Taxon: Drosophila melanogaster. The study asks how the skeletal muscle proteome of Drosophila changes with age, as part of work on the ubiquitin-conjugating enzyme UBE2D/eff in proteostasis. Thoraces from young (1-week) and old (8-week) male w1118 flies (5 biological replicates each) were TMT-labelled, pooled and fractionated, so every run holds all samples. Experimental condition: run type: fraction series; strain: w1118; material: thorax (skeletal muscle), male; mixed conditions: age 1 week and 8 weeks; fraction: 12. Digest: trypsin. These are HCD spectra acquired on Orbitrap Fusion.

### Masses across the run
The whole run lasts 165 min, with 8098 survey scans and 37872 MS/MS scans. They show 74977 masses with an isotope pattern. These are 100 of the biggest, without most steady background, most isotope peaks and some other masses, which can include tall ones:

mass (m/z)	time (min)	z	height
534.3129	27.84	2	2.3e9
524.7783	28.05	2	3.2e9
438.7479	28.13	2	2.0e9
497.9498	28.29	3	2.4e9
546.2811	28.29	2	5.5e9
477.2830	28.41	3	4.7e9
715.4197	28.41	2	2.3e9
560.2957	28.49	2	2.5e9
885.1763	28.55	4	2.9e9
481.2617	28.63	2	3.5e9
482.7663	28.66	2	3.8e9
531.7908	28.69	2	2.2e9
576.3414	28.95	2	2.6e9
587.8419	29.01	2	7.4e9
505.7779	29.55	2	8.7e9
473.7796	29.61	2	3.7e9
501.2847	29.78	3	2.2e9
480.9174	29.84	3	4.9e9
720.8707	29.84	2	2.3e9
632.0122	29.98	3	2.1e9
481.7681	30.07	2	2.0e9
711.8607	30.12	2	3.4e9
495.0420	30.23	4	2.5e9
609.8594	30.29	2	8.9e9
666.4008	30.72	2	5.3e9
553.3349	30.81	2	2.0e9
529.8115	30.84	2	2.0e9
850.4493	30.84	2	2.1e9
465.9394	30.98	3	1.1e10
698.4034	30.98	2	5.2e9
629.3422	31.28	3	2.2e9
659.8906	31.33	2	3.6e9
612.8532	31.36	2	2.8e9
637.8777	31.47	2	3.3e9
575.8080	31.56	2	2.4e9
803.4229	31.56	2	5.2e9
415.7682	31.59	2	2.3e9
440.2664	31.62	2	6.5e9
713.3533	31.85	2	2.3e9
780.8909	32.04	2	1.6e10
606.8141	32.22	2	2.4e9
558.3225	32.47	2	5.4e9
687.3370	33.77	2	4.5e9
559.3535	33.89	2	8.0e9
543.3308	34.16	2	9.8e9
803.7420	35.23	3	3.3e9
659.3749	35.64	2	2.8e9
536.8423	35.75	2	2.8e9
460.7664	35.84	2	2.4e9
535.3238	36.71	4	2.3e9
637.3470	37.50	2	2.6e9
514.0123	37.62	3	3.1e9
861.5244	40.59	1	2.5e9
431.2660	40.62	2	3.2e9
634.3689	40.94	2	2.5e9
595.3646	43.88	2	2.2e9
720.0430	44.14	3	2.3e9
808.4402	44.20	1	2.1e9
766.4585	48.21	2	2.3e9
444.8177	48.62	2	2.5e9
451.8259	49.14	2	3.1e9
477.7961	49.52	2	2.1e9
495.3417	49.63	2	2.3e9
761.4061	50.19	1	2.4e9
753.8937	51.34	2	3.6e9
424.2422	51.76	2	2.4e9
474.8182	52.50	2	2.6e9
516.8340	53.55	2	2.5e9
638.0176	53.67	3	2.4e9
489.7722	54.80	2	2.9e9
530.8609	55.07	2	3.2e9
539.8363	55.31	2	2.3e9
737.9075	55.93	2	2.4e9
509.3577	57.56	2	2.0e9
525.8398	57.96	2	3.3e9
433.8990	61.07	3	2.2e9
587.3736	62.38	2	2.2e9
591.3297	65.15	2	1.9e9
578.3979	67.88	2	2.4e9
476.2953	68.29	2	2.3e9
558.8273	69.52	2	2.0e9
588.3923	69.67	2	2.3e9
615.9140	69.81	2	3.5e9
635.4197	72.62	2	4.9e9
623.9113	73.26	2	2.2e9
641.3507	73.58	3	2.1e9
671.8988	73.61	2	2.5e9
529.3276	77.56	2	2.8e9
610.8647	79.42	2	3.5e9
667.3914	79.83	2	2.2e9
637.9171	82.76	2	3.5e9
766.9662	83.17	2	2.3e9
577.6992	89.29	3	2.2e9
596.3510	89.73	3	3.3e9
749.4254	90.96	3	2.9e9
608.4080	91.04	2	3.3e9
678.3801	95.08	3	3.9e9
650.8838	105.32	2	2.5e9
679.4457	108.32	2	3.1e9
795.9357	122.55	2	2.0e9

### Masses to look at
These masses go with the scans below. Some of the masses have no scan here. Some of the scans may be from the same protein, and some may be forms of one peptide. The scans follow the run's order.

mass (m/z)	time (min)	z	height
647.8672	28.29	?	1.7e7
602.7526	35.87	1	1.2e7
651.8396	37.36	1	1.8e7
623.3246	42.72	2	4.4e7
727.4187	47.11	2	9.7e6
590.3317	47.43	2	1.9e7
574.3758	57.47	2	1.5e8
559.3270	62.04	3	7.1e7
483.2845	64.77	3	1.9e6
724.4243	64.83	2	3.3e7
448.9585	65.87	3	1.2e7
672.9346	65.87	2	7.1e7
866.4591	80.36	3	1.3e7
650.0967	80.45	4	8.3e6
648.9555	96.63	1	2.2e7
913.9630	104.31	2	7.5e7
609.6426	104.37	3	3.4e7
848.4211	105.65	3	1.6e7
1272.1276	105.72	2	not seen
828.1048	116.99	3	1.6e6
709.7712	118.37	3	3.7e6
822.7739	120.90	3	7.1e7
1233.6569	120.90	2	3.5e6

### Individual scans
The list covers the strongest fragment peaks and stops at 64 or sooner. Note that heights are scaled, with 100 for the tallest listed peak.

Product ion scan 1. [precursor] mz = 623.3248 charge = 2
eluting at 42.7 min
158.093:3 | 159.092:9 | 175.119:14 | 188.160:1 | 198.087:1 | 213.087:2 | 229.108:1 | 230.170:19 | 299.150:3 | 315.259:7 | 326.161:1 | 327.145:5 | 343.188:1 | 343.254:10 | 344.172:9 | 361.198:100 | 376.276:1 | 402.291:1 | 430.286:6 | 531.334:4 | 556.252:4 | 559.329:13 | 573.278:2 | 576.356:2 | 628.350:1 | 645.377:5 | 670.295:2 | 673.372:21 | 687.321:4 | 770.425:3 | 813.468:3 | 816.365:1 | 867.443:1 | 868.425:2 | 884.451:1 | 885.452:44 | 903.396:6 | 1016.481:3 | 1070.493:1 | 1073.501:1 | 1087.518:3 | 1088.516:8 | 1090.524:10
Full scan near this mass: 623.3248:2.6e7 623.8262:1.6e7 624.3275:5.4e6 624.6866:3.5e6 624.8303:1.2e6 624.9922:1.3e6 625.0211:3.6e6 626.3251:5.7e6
Top hit: (+229.16)-LSENPDWR - 99%
Peak assignments:
175.119  y1
361.198  y2
573.278  y4
687.321  y5
816.365  y6
903.396  y7
343.254  b1
430.286  b2
559.329  b3
673.372  b4
770.425  b5
885.452  b6
158.093  y1-NH3
343.188  y2-H2O
344.172  y2-NH3
556.252  y4-NH3
670.295  y5-NH3
867.443  b6-H2O
868.425  b6-NH3
315.259  a1
402.291  a2
531.334  a3
645.377  a4
213.087  int(PD)
159.092  imm(W)
230.170  tag ion

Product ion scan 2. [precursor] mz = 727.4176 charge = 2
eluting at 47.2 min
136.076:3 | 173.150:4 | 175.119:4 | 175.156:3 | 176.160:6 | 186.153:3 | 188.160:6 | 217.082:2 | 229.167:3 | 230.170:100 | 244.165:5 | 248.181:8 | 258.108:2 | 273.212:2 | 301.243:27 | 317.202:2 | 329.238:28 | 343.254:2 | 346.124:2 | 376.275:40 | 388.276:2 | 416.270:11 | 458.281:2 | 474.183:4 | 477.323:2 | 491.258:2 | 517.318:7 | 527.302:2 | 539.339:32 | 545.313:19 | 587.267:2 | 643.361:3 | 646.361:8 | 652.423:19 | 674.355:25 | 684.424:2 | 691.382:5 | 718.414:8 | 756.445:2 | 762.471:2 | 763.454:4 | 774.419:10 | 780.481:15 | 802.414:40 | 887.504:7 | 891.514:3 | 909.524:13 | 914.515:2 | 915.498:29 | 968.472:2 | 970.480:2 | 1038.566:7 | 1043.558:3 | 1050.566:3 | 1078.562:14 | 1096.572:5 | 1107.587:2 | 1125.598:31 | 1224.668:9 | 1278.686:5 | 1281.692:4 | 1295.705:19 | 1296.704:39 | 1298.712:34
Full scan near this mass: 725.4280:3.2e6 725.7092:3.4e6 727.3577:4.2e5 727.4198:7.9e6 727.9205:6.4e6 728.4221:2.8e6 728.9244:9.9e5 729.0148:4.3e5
Top hit: (+229.16)-VSEEQLYK(+229.16) - 99%
Peak assignments:
376.275  y1
539.339  y2
652.423  y3
780.481  y4
909.524  y5
1038.566  y6
1125.598  y7
329.238  b1
416.270  b2
545.313  b3
674.355  b4
802.414  b5
915.498  b6
1078.562  b7
762.471  y4-H2O
763.454  y4-NH3
891.514  y5-H2O
1107.587  y7-H2O
527.302  b3-H2O
301.243  a1
388.276  a2
517.318  a3
646.361  a4
774.419  a5
887.504  a6
1050.566  a7
718.414  parent-H2O^2+
217.082  int(SE)
258.108  int(EQ)
346.124  int(SEE)
474.183  int(SEEQ)
136.076  imm(Y)
230.170  tag ion

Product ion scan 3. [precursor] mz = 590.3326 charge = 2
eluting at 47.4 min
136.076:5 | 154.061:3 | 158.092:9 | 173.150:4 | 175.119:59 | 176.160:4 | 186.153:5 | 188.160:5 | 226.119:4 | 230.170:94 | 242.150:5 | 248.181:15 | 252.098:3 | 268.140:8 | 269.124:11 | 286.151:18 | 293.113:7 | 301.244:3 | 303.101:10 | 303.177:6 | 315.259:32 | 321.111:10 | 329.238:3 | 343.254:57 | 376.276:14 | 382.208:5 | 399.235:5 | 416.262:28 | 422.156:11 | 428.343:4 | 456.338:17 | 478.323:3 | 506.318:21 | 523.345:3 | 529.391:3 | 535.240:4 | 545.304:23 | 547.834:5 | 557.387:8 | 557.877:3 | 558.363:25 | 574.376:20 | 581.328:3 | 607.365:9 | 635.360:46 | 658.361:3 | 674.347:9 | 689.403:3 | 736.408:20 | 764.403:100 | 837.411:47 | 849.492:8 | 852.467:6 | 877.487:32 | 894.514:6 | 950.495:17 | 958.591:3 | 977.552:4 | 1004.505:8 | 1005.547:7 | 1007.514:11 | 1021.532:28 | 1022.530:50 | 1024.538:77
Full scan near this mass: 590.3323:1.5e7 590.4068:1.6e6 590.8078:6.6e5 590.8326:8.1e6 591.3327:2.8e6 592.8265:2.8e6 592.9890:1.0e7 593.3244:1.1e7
Top hit: (+229.16)-LYEELQR - 50%; else (+229.16)-LYELEQR - 5%
The peaks leave doubt about the order of one residue pair.
Peak assignments (top candidate):
175.119  y1
303.177  y2
416.262  y3
545.304  y4
674.347  y5
837.411  y6
343.254  b1
506.318  b2
635.360  b3
764.403  b4
877.487  b5
1005.547  b6
158.092  y1-NH3
286.151  y2-NH3
399.235  y3-NH3
315.259  a1
478.323  a2
607.365  a3
736.408  a4
849.492  a5
977.552  a6
581.328  parent-H2O^2+
242.150  int(LQ)
293.113  int(YE)
422.156  int(YEE)
535.240  int(YEEL)
136.076  imm(Y)
230.170  tag ion

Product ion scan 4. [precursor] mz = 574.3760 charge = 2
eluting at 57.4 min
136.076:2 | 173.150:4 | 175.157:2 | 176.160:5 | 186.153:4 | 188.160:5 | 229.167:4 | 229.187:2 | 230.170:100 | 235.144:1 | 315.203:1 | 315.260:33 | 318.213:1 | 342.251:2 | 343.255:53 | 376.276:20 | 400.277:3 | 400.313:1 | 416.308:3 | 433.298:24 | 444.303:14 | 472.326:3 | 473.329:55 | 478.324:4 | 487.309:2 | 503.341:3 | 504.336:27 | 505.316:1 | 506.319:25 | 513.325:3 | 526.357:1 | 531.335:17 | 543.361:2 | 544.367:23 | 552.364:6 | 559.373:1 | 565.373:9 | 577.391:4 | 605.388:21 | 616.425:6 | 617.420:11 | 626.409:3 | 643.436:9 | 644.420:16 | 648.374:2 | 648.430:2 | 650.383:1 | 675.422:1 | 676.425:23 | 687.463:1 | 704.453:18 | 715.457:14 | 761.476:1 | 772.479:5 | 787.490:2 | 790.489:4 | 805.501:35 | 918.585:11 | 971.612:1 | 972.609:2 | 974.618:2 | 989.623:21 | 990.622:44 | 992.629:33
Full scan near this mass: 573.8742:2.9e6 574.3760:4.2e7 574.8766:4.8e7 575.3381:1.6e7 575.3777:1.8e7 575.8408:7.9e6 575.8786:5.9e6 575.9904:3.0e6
Top hit: (+229.16)-LTSLAGK(+229.16) - 99%
Peak assignments:
376.276  y1
433.298  y2
504.336  y3
617.420  y4
704.453  y5
805.501  y6
343.255  b1
444.303  b2
531.335  b3
644.420  b4
715.457  b5
772.479  b6
487.309  y3-NH3
787.490  y6-H2O
513.325  b3-H2O
626.409  b4-H2O
315.260  a1
416.308  a2
503.341  a3
616.425  a4
687.463  a5
565.373  parent-H2O^2+
230.170  tag ion

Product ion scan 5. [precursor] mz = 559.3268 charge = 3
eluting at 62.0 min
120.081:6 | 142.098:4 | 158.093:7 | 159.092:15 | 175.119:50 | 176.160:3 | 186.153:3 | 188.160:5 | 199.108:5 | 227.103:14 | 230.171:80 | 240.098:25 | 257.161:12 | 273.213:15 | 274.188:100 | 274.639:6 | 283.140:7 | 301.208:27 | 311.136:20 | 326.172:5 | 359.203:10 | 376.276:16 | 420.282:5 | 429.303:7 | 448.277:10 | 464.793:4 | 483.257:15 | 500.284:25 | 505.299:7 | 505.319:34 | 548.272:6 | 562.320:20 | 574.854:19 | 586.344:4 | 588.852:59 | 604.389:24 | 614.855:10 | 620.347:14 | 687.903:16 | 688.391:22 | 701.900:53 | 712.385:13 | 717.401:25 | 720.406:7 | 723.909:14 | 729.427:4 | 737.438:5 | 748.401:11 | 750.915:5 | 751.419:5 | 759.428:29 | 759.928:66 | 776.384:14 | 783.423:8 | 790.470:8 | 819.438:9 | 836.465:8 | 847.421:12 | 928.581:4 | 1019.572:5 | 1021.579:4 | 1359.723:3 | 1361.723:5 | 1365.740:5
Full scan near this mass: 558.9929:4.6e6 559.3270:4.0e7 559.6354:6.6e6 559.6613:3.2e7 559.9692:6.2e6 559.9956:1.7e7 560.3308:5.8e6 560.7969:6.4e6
Top hit: (+229.16)-AFGGWAK(+229.16)PEVR - 99%
Peak assignments:
175.119  y1
274.188  y2
500.284  y4
928.581  y6
464.793  y6^2+
586.344  y8^2+
614.855  y9^2+
688.391  y10^2+
301.208  b1
448.277  b2
505.299  b3
562.320  b4
748.401  b5
819.438  b6
588.852  b7^2+
701.900  b9^2+
158.093  y1-NH3
257.161  y2-NH3
483.257  y4-NH3
273.213  a1
420.282  a2
720.406  a5
199.108  int(PE-CO)
227.103  int(PE)
326.172  int(PEV)
429.303  int(AK(+229.16))
120.081  imm(F)
159.092  imm(W)
230.171  tag ion
Likely co-fragmented peptide: (+229.16)-M(+15.99)NGLDAIPDEK(+229.16) (3+), giving y1 376.276, y2 505.319, b3 548.272, y3 620.347, y4 717.401, b5 776.384, b6 847.421

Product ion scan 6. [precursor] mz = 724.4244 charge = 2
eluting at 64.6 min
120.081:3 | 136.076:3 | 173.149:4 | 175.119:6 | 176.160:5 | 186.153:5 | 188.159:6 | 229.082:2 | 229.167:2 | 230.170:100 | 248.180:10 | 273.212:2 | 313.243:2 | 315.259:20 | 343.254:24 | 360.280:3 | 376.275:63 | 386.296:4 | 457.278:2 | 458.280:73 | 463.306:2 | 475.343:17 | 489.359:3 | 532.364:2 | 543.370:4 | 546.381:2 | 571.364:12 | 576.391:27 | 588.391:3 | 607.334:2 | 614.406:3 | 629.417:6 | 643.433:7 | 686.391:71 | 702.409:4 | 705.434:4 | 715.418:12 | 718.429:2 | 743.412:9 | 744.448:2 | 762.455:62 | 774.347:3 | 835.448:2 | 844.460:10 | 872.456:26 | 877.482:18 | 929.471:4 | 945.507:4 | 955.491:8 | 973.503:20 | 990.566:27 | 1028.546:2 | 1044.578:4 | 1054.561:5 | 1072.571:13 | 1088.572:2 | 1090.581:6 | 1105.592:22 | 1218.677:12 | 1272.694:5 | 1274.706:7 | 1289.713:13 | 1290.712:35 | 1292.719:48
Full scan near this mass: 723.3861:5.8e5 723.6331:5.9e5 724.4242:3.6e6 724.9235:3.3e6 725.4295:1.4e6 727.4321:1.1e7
Top hit: (+229.16)-LDLDGETVK(+229.16) - 99%
Peak assignments:
376.275  y1
475.343  y2
576.391  y3
705.434  y4
762.455  y5
877.482  y6
990.566  y7
1105.592  y8
343.254  b1
458.280  b2
571.364  b3
686.391  b4
743.412  b5
872.456  b6
973.503  b7
1072.571  b8
744.448  y5-H2O
1088.572  y8-NH3
955.491  b7-H2O
1054.561  b8-H2O
315.259  a1
543.370  a3
844.460  a6
945.507  a7
1044.578  a8
715.418  parent-H2O^2+
230.170  tag ion

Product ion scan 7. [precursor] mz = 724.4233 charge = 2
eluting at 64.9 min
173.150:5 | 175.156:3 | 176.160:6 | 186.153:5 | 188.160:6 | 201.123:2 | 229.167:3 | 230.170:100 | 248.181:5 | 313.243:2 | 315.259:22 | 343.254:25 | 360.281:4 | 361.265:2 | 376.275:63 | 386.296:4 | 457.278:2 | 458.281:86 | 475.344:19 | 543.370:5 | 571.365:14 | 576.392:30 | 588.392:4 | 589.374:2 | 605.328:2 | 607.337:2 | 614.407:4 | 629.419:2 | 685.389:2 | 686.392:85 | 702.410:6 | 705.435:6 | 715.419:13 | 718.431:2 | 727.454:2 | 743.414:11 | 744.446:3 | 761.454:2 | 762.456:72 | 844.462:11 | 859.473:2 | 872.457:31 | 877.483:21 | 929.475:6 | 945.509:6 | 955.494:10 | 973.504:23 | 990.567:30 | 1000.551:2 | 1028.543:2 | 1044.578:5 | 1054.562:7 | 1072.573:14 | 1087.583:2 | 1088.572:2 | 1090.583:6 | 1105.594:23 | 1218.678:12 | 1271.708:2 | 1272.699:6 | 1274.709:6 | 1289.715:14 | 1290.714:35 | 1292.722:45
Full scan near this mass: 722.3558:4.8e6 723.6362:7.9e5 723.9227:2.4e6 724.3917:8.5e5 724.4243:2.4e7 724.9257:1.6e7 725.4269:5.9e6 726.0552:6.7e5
Same precursor as scan 6 and at about the same time. Shared peaks include scan 6's y1, y2, y3, y4, y5, y6, y7 and y8.
Top hit: (+229.16)-LDLDGETVK(+229.16) - 99%
Peak assignments:
376.275  y1
475.344  y2
576.392  y3
705.435  y4
762.456  y5
877.483  y6
990.567  y7
1105.594  y8
343.254  b1
458.281  b2
571.365  b3
686.392  b4
743.414  b5
872.457  b6
973.504  b7
1072.573  b8
744.446  y5-H2O
859.473  y6-H2O
1087.583  y8-H2O
1088.572  y8-NH3
955.494  b7-H2O
1054.562  b8-H2O
315.259  a1
543.370  a3
844.462  a6
945.509  a7
1044.578  a8
715.419  parent-H2O^2+
201.123  int(TV)
230.170  tag ion

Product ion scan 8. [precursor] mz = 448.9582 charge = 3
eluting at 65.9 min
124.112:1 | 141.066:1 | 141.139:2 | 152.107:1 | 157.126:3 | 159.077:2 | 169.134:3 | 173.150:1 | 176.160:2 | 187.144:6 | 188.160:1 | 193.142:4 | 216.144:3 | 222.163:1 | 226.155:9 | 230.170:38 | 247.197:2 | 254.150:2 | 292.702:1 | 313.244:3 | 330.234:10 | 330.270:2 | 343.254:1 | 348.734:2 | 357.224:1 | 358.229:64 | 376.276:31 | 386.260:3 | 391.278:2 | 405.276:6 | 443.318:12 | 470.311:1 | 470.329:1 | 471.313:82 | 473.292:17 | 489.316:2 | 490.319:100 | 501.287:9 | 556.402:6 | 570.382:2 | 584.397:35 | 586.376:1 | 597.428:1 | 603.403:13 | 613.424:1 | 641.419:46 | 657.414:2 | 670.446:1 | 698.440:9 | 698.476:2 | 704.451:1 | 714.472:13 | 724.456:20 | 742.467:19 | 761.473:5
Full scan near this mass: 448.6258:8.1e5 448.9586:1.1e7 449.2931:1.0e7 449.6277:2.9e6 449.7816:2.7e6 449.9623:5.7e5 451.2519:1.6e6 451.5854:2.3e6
Top hit: (+229.16)-QLLGTINK(+229.16) - 99%
Peak assignments:
376.276  y1
490.319  y2
603.403  y3
704.451  y4
761.473  y5
358.229  b1
471.313  b2
584.397  b3
641.419  b4
742.467  b5
473.292  y2-NH3
586.376  y3-NH3
724.456  b5-H2O
330.234  a1
443.318  a2
556.402  a3
613.424  a4
714.472  a5
141.066  int(GT-H2O)
159.077  int(GT)
230.170  tag ion

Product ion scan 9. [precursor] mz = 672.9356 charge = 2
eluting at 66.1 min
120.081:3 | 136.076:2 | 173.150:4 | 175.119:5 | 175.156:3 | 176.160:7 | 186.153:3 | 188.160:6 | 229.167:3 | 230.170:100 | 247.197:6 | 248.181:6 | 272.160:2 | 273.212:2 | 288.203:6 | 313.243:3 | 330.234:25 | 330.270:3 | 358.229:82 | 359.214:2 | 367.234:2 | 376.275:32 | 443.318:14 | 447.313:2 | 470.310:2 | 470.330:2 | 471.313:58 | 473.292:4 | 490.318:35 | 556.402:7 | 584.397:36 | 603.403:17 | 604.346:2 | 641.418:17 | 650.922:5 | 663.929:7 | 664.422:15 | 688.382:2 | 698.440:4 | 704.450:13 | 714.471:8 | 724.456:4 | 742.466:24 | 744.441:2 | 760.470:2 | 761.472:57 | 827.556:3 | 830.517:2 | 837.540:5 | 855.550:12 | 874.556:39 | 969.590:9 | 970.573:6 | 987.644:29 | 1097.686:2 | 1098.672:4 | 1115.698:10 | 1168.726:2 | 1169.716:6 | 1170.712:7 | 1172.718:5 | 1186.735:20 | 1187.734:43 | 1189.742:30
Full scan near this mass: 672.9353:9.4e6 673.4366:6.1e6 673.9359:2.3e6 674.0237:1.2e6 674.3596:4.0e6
Same neutral mass as scan 8, at another charge and at about the same time. Recurring here: that scan's b3, b4, b5, y1, y2, y3, y4 and y5.
Top hit: (+229.16)-QLLGTINK(+229.16) - 99%
Peak assignments:
376.275  y1
490.318  y2
603.403  y3
704.450  y4
761.472  y5
874.556  y6
987.644  y7
358.229  b1
471.313  b2
584.397  b3
641.418  b4
742.466  b5
855.550  b6
969.590  b7
473.292  y2-NH3
744.441  y5-NH3
724.456  b5-H2O
837.540  b6-H2O
330.234  a1
443.318  a2
556.402  a3
714.471  a5
827.556  a6
663.929  parent-H2O^2+
664.422  parent-NH3^2+
272.160  int(LGT)
230.170  tag ion

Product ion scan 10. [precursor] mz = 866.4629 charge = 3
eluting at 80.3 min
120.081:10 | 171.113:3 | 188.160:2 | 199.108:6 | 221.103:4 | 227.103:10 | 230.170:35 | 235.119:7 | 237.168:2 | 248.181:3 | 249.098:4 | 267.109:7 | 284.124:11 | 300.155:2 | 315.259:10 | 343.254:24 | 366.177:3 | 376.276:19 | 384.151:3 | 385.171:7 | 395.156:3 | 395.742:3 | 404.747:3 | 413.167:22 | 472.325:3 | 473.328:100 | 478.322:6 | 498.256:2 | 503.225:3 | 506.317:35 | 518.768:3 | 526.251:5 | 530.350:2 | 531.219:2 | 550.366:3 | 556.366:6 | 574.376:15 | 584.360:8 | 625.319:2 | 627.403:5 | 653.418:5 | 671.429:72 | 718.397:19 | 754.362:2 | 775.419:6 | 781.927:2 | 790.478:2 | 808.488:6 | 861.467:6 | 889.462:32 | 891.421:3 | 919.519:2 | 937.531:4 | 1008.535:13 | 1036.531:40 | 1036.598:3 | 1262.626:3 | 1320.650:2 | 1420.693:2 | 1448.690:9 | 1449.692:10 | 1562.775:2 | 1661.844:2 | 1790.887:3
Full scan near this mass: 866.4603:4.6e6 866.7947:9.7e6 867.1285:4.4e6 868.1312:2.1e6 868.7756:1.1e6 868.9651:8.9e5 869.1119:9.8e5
Top hit: (+229.16)-LYPDGNFPEGEIVEHPTPK(+229.16) - 99%
Peak assignments:
376.276  y1
473.328  y2
237.168  y2^2+
574.376  y3
671.429  y4
808.488  y5
404.747  y5^2+
937.531  y6
1036.598  y7
343.254  b1
506.317  b2
718.397  b4
775.419  b5
889.462  b6
1036.531  b7
1262.626  b9
1448.690  b11
556.366  y3-H2O
653.418  y4-H2O
790.478  y5-H2O
395.742  y5-H2O^2+
919.519  y6-H2O
315.259  a1
478.322  a2
861.467  a6
1008.535  a7
1420.693  a11
171.113  int(PT-CO)
199.108  int(PT)
227.103  int(PE)
235.119  int(HP)
249.098  int(EH-H2O)
267.109  int(EH)
284.124  int(PEG)
300.155  int(GEI)
366.177  int(VEH)
384.151  int(PDGN)
413.167  int(PEGE)
526.251  int(PEGEI)
531.219  int(PDGNF)
625.319  int(PEGEIV)
120.081  imm(F)
230.170  tag ion
1449.692  b11 iso1

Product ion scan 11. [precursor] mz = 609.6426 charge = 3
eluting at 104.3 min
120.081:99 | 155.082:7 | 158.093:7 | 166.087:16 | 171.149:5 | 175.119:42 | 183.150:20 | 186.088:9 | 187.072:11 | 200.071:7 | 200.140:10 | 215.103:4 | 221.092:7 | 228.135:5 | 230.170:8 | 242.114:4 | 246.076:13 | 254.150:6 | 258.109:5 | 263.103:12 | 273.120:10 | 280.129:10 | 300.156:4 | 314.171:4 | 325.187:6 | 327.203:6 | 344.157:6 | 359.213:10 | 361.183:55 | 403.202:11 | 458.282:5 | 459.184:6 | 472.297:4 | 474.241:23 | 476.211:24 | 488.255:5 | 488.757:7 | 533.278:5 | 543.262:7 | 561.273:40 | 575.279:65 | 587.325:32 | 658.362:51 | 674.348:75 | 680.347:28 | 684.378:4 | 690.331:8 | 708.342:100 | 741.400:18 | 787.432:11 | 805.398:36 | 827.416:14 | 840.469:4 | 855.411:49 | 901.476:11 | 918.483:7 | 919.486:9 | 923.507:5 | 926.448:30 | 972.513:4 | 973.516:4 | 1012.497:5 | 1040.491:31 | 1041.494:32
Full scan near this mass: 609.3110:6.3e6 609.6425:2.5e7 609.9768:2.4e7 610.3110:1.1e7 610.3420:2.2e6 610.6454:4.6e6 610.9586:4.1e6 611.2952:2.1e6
Top hit: (+229.16)-EDSFFANIVVDADR - 99%
Peak assignments:
175.119  y1
361.183  y3
476.211  y4
575.279  y5
674.348  y6
787.432  y7
901.476  y8
972.513  y9
359.213  b1
474.241  b2
561.273  b3
708.342  b4
855.411  b5
926.448  b6
1040.491  b7
158.093  y1-NH3
273.120  y2-NH3
344.157  y3-NH3
459.184  y4-NH3
543.262  b3-H2O
690.331  b4-H2O
533.278  a3
680.347  a4
827.416  a5
1012.497  a7
186.088  int(AN)
187.072  int(DA)
200.140  int(NI-CO)
215.103  int(VD)
228.135  int(NI)
314.171  int(VVD)
327.203  int(NIV)
120.081  imm(F)
230.170  tag ion
973.516  y9 iso1
1041.494  b7 iso1

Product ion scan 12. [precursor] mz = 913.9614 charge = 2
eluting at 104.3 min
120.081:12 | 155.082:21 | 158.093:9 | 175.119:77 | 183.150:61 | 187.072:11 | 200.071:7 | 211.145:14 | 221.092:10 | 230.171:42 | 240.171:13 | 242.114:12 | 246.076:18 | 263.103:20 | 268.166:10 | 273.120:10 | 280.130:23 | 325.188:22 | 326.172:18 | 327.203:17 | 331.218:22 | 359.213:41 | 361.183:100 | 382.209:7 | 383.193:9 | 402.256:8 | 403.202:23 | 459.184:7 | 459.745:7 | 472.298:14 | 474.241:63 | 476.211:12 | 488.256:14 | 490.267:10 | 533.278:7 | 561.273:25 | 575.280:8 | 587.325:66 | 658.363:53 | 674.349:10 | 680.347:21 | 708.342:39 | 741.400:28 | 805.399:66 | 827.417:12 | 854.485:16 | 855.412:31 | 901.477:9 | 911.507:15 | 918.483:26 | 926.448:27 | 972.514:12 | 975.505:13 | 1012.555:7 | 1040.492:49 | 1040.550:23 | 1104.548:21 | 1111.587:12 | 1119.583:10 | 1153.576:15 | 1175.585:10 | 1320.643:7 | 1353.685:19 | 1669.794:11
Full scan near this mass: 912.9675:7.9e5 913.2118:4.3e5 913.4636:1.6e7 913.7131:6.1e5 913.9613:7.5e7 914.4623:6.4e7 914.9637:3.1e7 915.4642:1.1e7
The same neutral mass as scan 11, at another charge and at about the same time. Shared peaks include scan 11's b7, y1, y3, y4, y5, y6, y8 and y9.
Top hit: (+229.16)-EDSFFANIVVDADR - 99%
Peak assignments:
175.119  y1
361.183  y3
476.211  y4
575.280  y5
674.349  y6
901.477  y8
972.514  y9
1119.583  y10
1353.685  y12
359.213  b1
474.241  b2
561.273  b3
708.342  b4
855.412  b5
926.448  b6
1040.492  b7
1153.576  b8
158.093  y1-NH3
273.120  y2-NH3
459.184  y4-NH3
331.218  a1
533.278  a3
680.347  a4
827.417  a5
187.072  int(DA)
327.203  int(NIV)
120.081  imm(F)
230.171  tag ion

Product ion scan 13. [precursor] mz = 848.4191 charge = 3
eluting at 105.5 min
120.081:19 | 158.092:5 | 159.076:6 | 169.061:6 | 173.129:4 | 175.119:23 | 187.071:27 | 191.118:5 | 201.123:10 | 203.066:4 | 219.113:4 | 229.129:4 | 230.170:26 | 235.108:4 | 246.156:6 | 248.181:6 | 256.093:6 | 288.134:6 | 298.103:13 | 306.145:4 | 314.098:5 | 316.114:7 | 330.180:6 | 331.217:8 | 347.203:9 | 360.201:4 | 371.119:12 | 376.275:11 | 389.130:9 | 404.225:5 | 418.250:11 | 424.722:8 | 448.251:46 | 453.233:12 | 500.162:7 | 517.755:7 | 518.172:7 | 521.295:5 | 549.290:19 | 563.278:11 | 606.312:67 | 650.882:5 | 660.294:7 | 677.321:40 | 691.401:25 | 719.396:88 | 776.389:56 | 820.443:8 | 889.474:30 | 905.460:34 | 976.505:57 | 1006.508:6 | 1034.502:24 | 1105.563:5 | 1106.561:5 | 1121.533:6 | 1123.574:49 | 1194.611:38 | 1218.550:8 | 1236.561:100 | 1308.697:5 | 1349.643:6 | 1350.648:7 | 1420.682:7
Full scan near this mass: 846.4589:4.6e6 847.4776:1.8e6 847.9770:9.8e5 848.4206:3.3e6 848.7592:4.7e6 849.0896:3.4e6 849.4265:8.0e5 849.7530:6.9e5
Top hit: (+229.16)-TSMGIEGESDIAFSLVNDTTAR - 99%
Peak assignments:
175.119  y1
246.156  y2
347.203  y3
448.251  y4
563.278  y5
677.321  y6
776.389  y7
889.474  y8
976.505  y9
1123.574  y10
1194.611  y11
331.217  b1
418.250  b2
549.290  b3
606.312  b4
719.396  b5
905.460  b7
1034.502  b8
1121.533  b9
1236.561  b10
1349.643  b11
1420.682  b12
158.092  y1-NH3
229.129  y2-NH3
330.180  y3-NH3
660.294  y6-NH3
1105.563  y10-H2O
1218.550  b10-H2O
521.295  a3
691.401  a5
1006.508  a8
159.076  int(EG-CO)
169.061  int(EG-H2O)
173.129  int(SL-CO)
187.071  int(EG)
191.118  int(AF-CO)
201.123  int(SL)
203.066  int(SD)
219.113  int(AF)
235.108  int(FS)
288.134  int(AFS-H2O)
298.103  int(EGE-H2O)
306.145  int(AFS)
316.114  int(EGE)
389.130  int(GESD)
120.081  imm(F)
230.170  tag ion
1106.561  y10-H2O iso1
1350.648  b11 iso1

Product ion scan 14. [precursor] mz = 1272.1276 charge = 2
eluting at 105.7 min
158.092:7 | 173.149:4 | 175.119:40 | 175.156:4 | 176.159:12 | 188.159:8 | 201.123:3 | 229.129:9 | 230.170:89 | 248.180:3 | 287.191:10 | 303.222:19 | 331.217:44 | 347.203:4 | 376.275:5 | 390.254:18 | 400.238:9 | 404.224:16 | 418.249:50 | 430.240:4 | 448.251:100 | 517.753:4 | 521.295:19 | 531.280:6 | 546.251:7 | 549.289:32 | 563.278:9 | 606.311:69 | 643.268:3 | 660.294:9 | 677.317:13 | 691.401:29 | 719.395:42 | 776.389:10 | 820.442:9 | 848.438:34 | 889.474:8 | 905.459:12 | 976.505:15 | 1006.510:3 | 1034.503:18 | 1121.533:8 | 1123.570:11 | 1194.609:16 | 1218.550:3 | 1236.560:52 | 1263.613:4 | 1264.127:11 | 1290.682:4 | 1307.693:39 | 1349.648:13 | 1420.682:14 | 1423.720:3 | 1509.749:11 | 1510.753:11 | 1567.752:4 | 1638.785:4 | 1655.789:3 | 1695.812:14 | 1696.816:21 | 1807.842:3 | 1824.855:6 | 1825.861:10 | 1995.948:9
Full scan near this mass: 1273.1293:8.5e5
The same neutral mass as scan 13, at another charge and at about the same time. The peaks in common include that scan's y4, y5, y6, y7, y8, y9, y10 and y11.
Top hit: (+229.16)-TSMGIEGESDIAFSLVNDTTAR - 99%
Peak assignments:
175.119  y1
347.203  y3
448.251  y4
563.278  y5
677.317  y6
776.389  y7
889.474  y8
976.505  y9
1123.570  y10
1194.609  y11
1307.693  y12
1509.749  y14
1638.785  y15
1695.812  y16
1824.855  y17
331.217  b1
418.249  b2
549.289  b3
606.311  b4
719.395  b5
848.438  b6
905.459  b7
1034.503  b8
1121.533  b9
1236.560  b10
1349.648  b11
1420.682  b12
1567.752  b13
158.092  y1-NH3
229.129  y2-NH3
430.240  y4-H2O
546.251  y5-NH3
660.294  y6-NH3
1807.842  y17-NH3
400.238  b2-H2O
531.280  b3-H2O
1218.550  b10-H2O
303.222  a1
390.254  a2
521.295  a3
691.401  a5
820.442  a6
1006.510  a8
1263.613  parent-NH3^2+
201.123  int(SL)
230.170  tag ion
1510.753  y14 iso1
1696.816  y16 iso1
1825.861  y17 iso1

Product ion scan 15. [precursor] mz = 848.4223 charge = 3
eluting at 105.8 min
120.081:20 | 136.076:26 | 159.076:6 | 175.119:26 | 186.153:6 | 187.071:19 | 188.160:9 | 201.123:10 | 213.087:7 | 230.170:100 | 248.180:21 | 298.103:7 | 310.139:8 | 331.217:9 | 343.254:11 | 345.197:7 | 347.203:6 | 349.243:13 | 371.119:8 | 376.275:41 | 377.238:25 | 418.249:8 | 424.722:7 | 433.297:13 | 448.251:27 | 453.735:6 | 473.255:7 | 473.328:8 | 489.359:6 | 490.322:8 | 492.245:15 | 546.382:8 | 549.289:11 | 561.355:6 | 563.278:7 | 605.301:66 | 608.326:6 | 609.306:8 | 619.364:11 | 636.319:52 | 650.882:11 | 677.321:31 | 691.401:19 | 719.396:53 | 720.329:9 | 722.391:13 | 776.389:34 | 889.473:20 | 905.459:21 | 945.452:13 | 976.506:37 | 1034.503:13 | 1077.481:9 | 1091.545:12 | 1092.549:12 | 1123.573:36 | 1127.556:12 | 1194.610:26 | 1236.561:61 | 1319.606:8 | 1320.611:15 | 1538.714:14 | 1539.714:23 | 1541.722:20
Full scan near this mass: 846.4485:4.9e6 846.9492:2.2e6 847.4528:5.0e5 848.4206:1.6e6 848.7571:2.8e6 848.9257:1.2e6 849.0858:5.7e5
The same neutral mass as scan 14, in a different charge state and at about the same time. Recurring here: that scan's y4, y5, y6, y7, y8, y9, y10 and y11.
Top hit: (+229.16)-TSMGIEGESDIAFSLVNDTTAR - 99%
Peak assignments:
175.119  y1
347.203  y3
448.251  y4
563.278  y5
677.321  y6
776.389  y7
889.473  y8
976.506  y9
1123.573  y10
1194.610  y11
331.217  b1
418.249  b2
549.289  b3
719.396  b5
905.459  b7
1034.503  b8
1236.561  b10
691.401  a5
120.081  imm(F)
230.170  tag ion

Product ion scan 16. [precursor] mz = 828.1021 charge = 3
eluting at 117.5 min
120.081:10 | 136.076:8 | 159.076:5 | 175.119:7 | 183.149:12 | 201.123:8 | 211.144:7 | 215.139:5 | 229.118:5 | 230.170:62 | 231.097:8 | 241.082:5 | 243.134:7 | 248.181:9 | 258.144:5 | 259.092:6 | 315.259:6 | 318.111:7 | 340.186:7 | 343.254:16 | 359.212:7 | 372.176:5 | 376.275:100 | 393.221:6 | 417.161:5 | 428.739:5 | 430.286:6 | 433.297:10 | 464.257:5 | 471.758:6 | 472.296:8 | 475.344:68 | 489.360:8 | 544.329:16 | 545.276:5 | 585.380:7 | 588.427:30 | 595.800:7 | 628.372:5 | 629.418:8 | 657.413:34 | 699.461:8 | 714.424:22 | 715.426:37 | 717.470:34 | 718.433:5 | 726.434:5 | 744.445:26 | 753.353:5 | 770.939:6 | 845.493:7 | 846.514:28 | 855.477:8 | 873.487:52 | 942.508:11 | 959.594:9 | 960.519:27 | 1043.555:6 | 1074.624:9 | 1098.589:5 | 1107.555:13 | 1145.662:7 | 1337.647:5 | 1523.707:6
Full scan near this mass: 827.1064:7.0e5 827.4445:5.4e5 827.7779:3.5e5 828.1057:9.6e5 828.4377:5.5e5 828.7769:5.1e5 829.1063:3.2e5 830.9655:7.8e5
Top hit: (+229.16)-ISNLSESM(+15.99)TEADLEELVK(+229.16) - 99%
Peak assignments:
376.275  y1
475.344  y2
588.427  y3
717.470  y4
846.514  y5
959.594  y6
1074.624  y7
1145.662  y8
343.254  b1
430.286  b2
544.329  b3
657.413  b4
744.445  b5
873.487  b6
960.519  b7
1107.555  b8
1337.647  b10
1523.707  b12
699.461  y4-H2O
726.434  b5-H2O
855.477  b6-H2O
942.508  b7-H2O
1043.555  b8-CH4SO
315.259  a1
629.418  a4
845.493  a6
201.123  int(LS)
215.139  int(LE-CO)
229.118  int(DL)
231.097  int(TE)
241.082  int(EE-H2O)
243.134  int(LE)
259.092  int(EE)
372.176  int(LEE)
417.161  int(TEAD)
230.170  tag ion

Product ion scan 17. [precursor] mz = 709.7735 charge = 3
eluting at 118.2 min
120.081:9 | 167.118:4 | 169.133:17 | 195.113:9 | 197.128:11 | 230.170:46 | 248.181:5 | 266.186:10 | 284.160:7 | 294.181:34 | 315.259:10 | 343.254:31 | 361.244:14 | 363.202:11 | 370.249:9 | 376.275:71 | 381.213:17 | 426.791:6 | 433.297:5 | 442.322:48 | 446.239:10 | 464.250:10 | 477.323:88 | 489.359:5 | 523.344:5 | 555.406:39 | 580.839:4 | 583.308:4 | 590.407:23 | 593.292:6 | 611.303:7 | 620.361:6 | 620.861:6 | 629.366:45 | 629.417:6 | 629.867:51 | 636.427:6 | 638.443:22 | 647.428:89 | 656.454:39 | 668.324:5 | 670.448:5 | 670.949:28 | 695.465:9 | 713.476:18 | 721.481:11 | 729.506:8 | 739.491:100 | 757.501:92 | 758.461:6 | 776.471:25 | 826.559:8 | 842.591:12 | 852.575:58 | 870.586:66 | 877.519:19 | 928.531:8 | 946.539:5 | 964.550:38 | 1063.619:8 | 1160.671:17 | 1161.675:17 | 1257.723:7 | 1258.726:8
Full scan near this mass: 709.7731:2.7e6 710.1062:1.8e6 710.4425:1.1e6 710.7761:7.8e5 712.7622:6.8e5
Top hit: (+229.16)-IVITTLPPVSTEGLTK(+229.16) - 99%
Peak assignments:
376.275  y1
477.323  y2
590.407  y3
647.428  y4
776.471  y5
877.519  y6
964.550  y7
1063.619  y8
1160.671  y9
580.839  y9^2+
1257.723  y10
629.366  y10^2+
343.254  b1
442.322  b2
555.406  b3
656.454  b4
757.501  b5
870.586  b6
629.417  y4-H2O
758.461  y5-H2O
946.539  y7-H2O
620.361  y10-H2O^2+
638.443  b4-H2O
739.491  b5-H2O
852.575  b6-H2O
315.259  a1
729.506  a5
842.591  a6
167.118  int(PP-CO)
169.133  int(PV-CO)
195.113  int(PP)
197.128  int(PV)
284.160  int(PVS)
294.181  int(PPV)
381.213  int(PPVS)
611.303  int(PPVSTE)
230.170  tag ion
620.861  y10-H2O^2+ iso1
629.867  y10^2+ iso1
1161.675  y9 iso1
1258.726  y10 iso1

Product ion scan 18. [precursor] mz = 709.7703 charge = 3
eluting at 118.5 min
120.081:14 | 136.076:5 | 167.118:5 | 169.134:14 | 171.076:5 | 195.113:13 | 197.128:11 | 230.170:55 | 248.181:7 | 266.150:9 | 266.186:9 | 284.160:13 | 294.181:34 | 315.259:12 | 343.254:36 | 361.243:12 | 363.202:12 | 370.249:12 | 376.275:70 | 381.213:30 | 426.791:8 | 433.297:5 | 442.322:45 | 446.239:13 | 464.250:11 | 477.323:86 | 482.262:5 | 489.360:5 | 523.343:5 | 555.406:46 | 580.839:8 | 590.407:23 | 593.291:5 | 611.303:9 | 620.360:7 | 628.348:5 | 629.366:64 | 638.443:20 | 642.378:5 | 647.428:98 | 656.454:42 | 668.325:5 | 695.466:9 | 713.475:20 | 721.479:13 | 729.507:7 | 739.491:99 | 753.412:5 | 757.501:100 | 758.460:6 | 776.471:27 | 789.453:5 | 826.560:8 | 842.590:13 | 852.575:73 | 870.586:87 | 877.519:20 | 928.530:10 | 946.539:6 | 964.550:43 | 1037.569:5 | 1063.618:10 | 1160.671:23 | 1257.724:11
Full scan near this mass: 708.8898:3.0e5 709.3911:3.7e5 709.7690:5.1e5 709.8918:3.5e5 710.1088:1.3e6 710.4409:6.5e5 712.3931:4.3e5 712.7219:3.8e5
Same precursor as scan 17 and at about the same time. Shared peaks include scan 17's y5, y6, y7, y8, y9, y9^2+, y10 and y10^2+.
Top hit: (+229.16)-IVITTLPPVSTEGLTK(+229.16) - 99%
Peak assignments:
376.275  y1
477.323  y2
590.407  y3
647.428  y4
776.471  y5
877.519  y6
964.550  y7
1063.618  y8
1160.671  y9
580.839  y9^2+
1257.724  y10
629.366  y10^2+
343.254  b1
442.322  b2
555.406  b3
656.454  b4
757.501  b5
870.586  b6
758.460  y5-H2O
946.539  y7-H2O
620.360  y10-H2O^2+
638.443  b4-H2O
739.491  b5-H2O
852.575  b6-H2O
315.259  a1
729.507  a5
842.590  a6
167.118  int(PP-CO)
169.134  int(PV-CO)
195.113  int(PP)
197.128  int(PV)
266.150  int(PVS-H2O)
284.160  int(PVS)
294.181  int(PPV)
381.213  int(PPVS)
482.262  int(PPVST)
611.303  int(PPVSTE)
230.170  tag ion

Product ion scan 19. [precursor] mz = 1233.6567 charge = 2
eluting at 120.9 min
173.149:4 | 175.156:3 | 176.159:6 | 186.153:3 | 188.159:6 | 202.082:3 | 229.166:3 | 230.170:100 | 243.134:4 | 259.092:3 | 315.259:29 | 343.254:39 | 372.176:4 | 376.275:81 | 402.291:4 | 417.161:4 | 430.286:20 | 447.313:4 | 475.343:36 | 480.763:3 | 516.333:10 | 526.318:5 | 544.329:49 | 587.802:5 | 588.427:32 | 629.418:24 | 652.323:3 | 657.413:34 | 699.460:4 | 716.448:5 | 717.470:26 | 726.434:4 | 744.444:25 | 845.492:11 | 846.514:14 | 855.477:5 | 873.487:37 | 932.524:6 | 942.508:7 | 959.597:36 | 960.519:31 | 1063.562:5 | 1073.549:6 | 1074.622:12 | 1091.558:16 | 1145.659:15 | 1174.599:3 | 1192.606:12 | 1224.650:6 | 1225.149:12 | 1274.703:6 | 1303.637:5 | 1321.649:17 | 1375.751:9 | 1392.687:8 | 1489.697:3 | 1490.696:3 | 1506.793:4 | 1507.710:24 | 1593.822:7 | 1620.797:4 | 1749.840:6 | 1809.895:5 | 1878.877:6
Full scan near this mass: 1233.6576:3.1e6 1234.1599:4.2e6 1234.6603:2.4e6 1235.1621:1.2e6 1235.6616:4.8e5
Relative to scan 16, this peptide measures about 15.99 Da lighter. The peaks in common include that scan's y1, y2, y3, y4, y5, y6, y7 and y8. Shifted by that mass: that scan's b8 to 1091.558, b10 to 1321.649, b12 to 1507.710.
Top hit: (+229.16)-ISNLSESMTEADLEELVK(+229.16) - 99%
Peak assignments:
376.275  y1
475.343  y2
588.427  y3
717.470  y4
846.514  y5
959.597  y6
1074.622  y7
1145.659  y8
1274.703  y9
1375.751  y10
1506.793  y11
1593.822  y12
1809.895  y14
343.254  b1
430.286  b2
544.329  b3
657.413  b4
744.444  b5
873.487  b6
960.519  b7
1091.558  b8
1192.606  b9
1321.649  b10
1392.687  b11
1507.710  b12
1620.797  b13
1749.840  b14
1878.877  b15
699.460  y4-H2O
526.318  b3-H2O
726.434  b5-H2O
855.477  b6-H2O
942.508  b7-H2O
1073.549  b8-H2O
1174.599  b9-H2O
1303.637  b10-H2O
1489.697  b12-H2O
1490.696  b12-NH3
315.259  a1
402.291  a2
516.333  a3
629.418  a4
716.448  a5
845.492  a6
932.524  a7
1063.562  a8
1224.650  parent-H2O^2+
1225.149  parent-NH3^2+
202.082  int(SN)
243.134  int(LE)
259.092  int(EE)
372.176  int(LEE)
417.161  int(TEAD)
230.170  tag ion

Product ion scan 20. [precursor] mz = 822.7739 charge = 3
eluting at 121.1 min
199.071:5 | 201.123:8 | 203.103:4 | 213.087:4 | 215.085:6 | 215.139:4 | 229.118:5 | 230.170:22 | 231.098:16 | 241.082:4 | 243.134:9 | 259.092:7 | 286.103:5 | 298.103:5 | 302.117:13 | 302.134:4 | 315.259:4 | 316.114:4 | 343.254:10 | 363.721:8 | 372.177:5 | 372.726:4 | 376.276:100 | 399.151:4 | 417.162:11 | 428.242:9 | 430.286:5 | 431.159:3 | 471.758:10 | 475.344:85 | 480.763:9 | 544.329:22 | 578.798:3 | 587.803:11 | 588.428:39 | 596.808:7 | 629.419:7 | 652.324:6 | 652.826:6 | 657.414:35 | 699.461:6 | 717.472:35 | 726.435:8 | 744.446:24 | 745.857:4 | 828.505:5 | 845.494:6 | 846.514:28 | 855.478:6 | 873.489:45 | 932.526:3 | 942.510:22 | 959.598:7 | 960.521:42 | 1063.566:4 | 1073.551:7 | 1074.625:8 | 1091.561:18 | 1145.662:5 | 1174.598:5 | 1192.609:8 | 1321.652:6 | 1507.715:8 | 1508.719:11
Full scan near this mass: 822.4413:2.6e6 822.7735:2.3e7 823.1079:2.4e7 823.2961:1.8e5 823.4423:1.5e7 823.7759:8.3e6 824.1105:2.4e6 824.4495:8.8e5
Same neutral mass as scan 19, in a different charge state and at about the same time. Recurring here: that scan's y1, y2, y3, y4, y5, y6, y7 and y8.
Top hit: (+229.16)-ISNLSESMTEADLEELVK(+229.16) - 99%
Peak assignments:
376.276  y1
475.344  y2
588.428  y3
717.472  y4
846.514  y5
959.598  y6
1074.625  y7
1145.662  y8
343.254  b1
430.286  b2
544.329  b3
657.414  b4
744.446  b5
873.489  b6
960.521  b7
1091.561  b8
1192.609  b9
1321.652  b10
1507.715  b12
699.461  y4-H2O
828.505  y5-H2O
726.435  b5-H2O
855.478  b6-H2O
942.510  b7-H2O
1073.551  b8-H2O
1174.598  b9-H2O
315.259  a1
629.419  a4
845.494  a6
932.526  a7
1063.566  a8
201.123  int(LS)
203.103  int(TE-CO)
213.087  int(TE-H2O)
215.139  int(LE-CO)
229.118  int(DL)
231.098  int(TE)
241.082  int(EE-H2O)
243.134  int(LE)
259.092  int(EE)
298.103  int(EAD-H2O)
302.134  int(TEA)
316.114  int(EAD)
372.177  int(LEE)
417.162  int(TEAD)
230.170  tag ion
1508.719  b12 iso1

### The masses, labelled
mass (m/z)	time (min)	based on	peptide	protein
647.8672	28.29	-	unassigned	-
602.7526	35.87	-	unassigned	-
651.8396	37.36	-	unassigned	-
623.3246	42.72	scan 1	(+229.16)-LSENPDWR	FI24119p1 (T1W1X8)
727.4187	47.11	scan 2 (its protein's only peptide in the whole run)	(+229.16)-VSEEQLYK(+229.16)	fab1 (rests on one peptide)
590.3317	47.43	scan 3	(+229.16)-LYEELQR (uncertain)	-
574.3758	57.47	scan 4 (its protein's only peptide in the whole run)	(+229.16)-LTSLAGK(+229.16)	DCTN2-p50 (rests on one peptide)
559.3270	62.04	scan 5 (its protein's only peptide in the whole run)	(+229.16)-AFGGWAK(+229.16)PEVR	LD05247p (Q7K2E1) (rests on one peptide)
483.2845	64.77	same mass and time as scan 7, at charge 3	(+229.16)-LDLDGETVK(+229.16)	FI24119p1 (T1W1X8)
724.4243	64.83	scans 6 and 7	(+229.16)-LDLDGETVK(+229.16)	FI24119p1 (T1W1X8)
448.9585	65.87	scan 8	(+229.16)-QLLGTINK(+229.16)	und
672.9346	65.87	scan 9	(+229.16)-QLLGTINK(+229.16)	und
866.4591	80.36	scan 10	(+229.16)-LYPDGNFPEGEIVEHPTPK(+229.16)	und
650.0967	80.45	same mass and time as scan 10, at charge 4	(+229.16)-LYPDGNFPEGEIVEHPTPK(+229.16)	und
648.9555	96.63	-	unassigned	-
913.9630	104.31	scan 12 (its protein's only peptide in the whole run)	(+229.16)-EDSFFANIVVDADR	yellow-c (rests on one peptide)
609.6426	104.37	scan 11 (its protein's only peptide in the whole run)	(+229.16)-EDSFFANIVVDADR	yellow-c (rests on one peptide)
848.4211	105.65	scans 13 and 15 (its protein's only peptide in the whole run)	(+229.16)-TSMGIEGESDIAFSLVNDTTAR	Slh (rests on one peptide)
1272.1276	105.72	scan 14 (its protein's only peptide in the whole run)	(+229.16)-TSMGIEGESDIAFSLVNDTTAR	Slh (rests on one peptide)
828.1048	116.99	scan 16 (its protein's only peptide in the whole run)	(+229.16)-ISNLSESM(+15.99)TEADLEELVK(+229.16)	eIF3g1 (rests on one peptide)
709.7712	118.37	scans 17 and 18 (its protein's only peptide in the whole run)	(+229.16)-IVITTLPPVSTEGLTK(+229.16)	Agpat1 (rests on one peptide)
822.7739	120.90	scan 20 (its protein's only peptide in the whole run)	(+229.16)-ISNLSESMTEADLEELVK(+229.16)	eIF3g1 (rests on one peptide)
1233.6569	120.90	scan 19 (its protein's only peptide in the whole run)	(+229.16)-ISNLSESMTEADLEELVK(+229.16)	eIF3g1 (rests on one peptide)

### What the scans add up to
- Scans 1, 6 and 7: 2 peptides of FI24119p1 (CG9509-RA, T1W1X8). These scans cover residues 106-113 and 306-314 of its 665 residues.
- Scans 8, 9 and 10: 2 peptides of Methionine aminopeptidase 2 (und, O61540). These scans cover residues 90-108 and 371-378 of its 448 residues.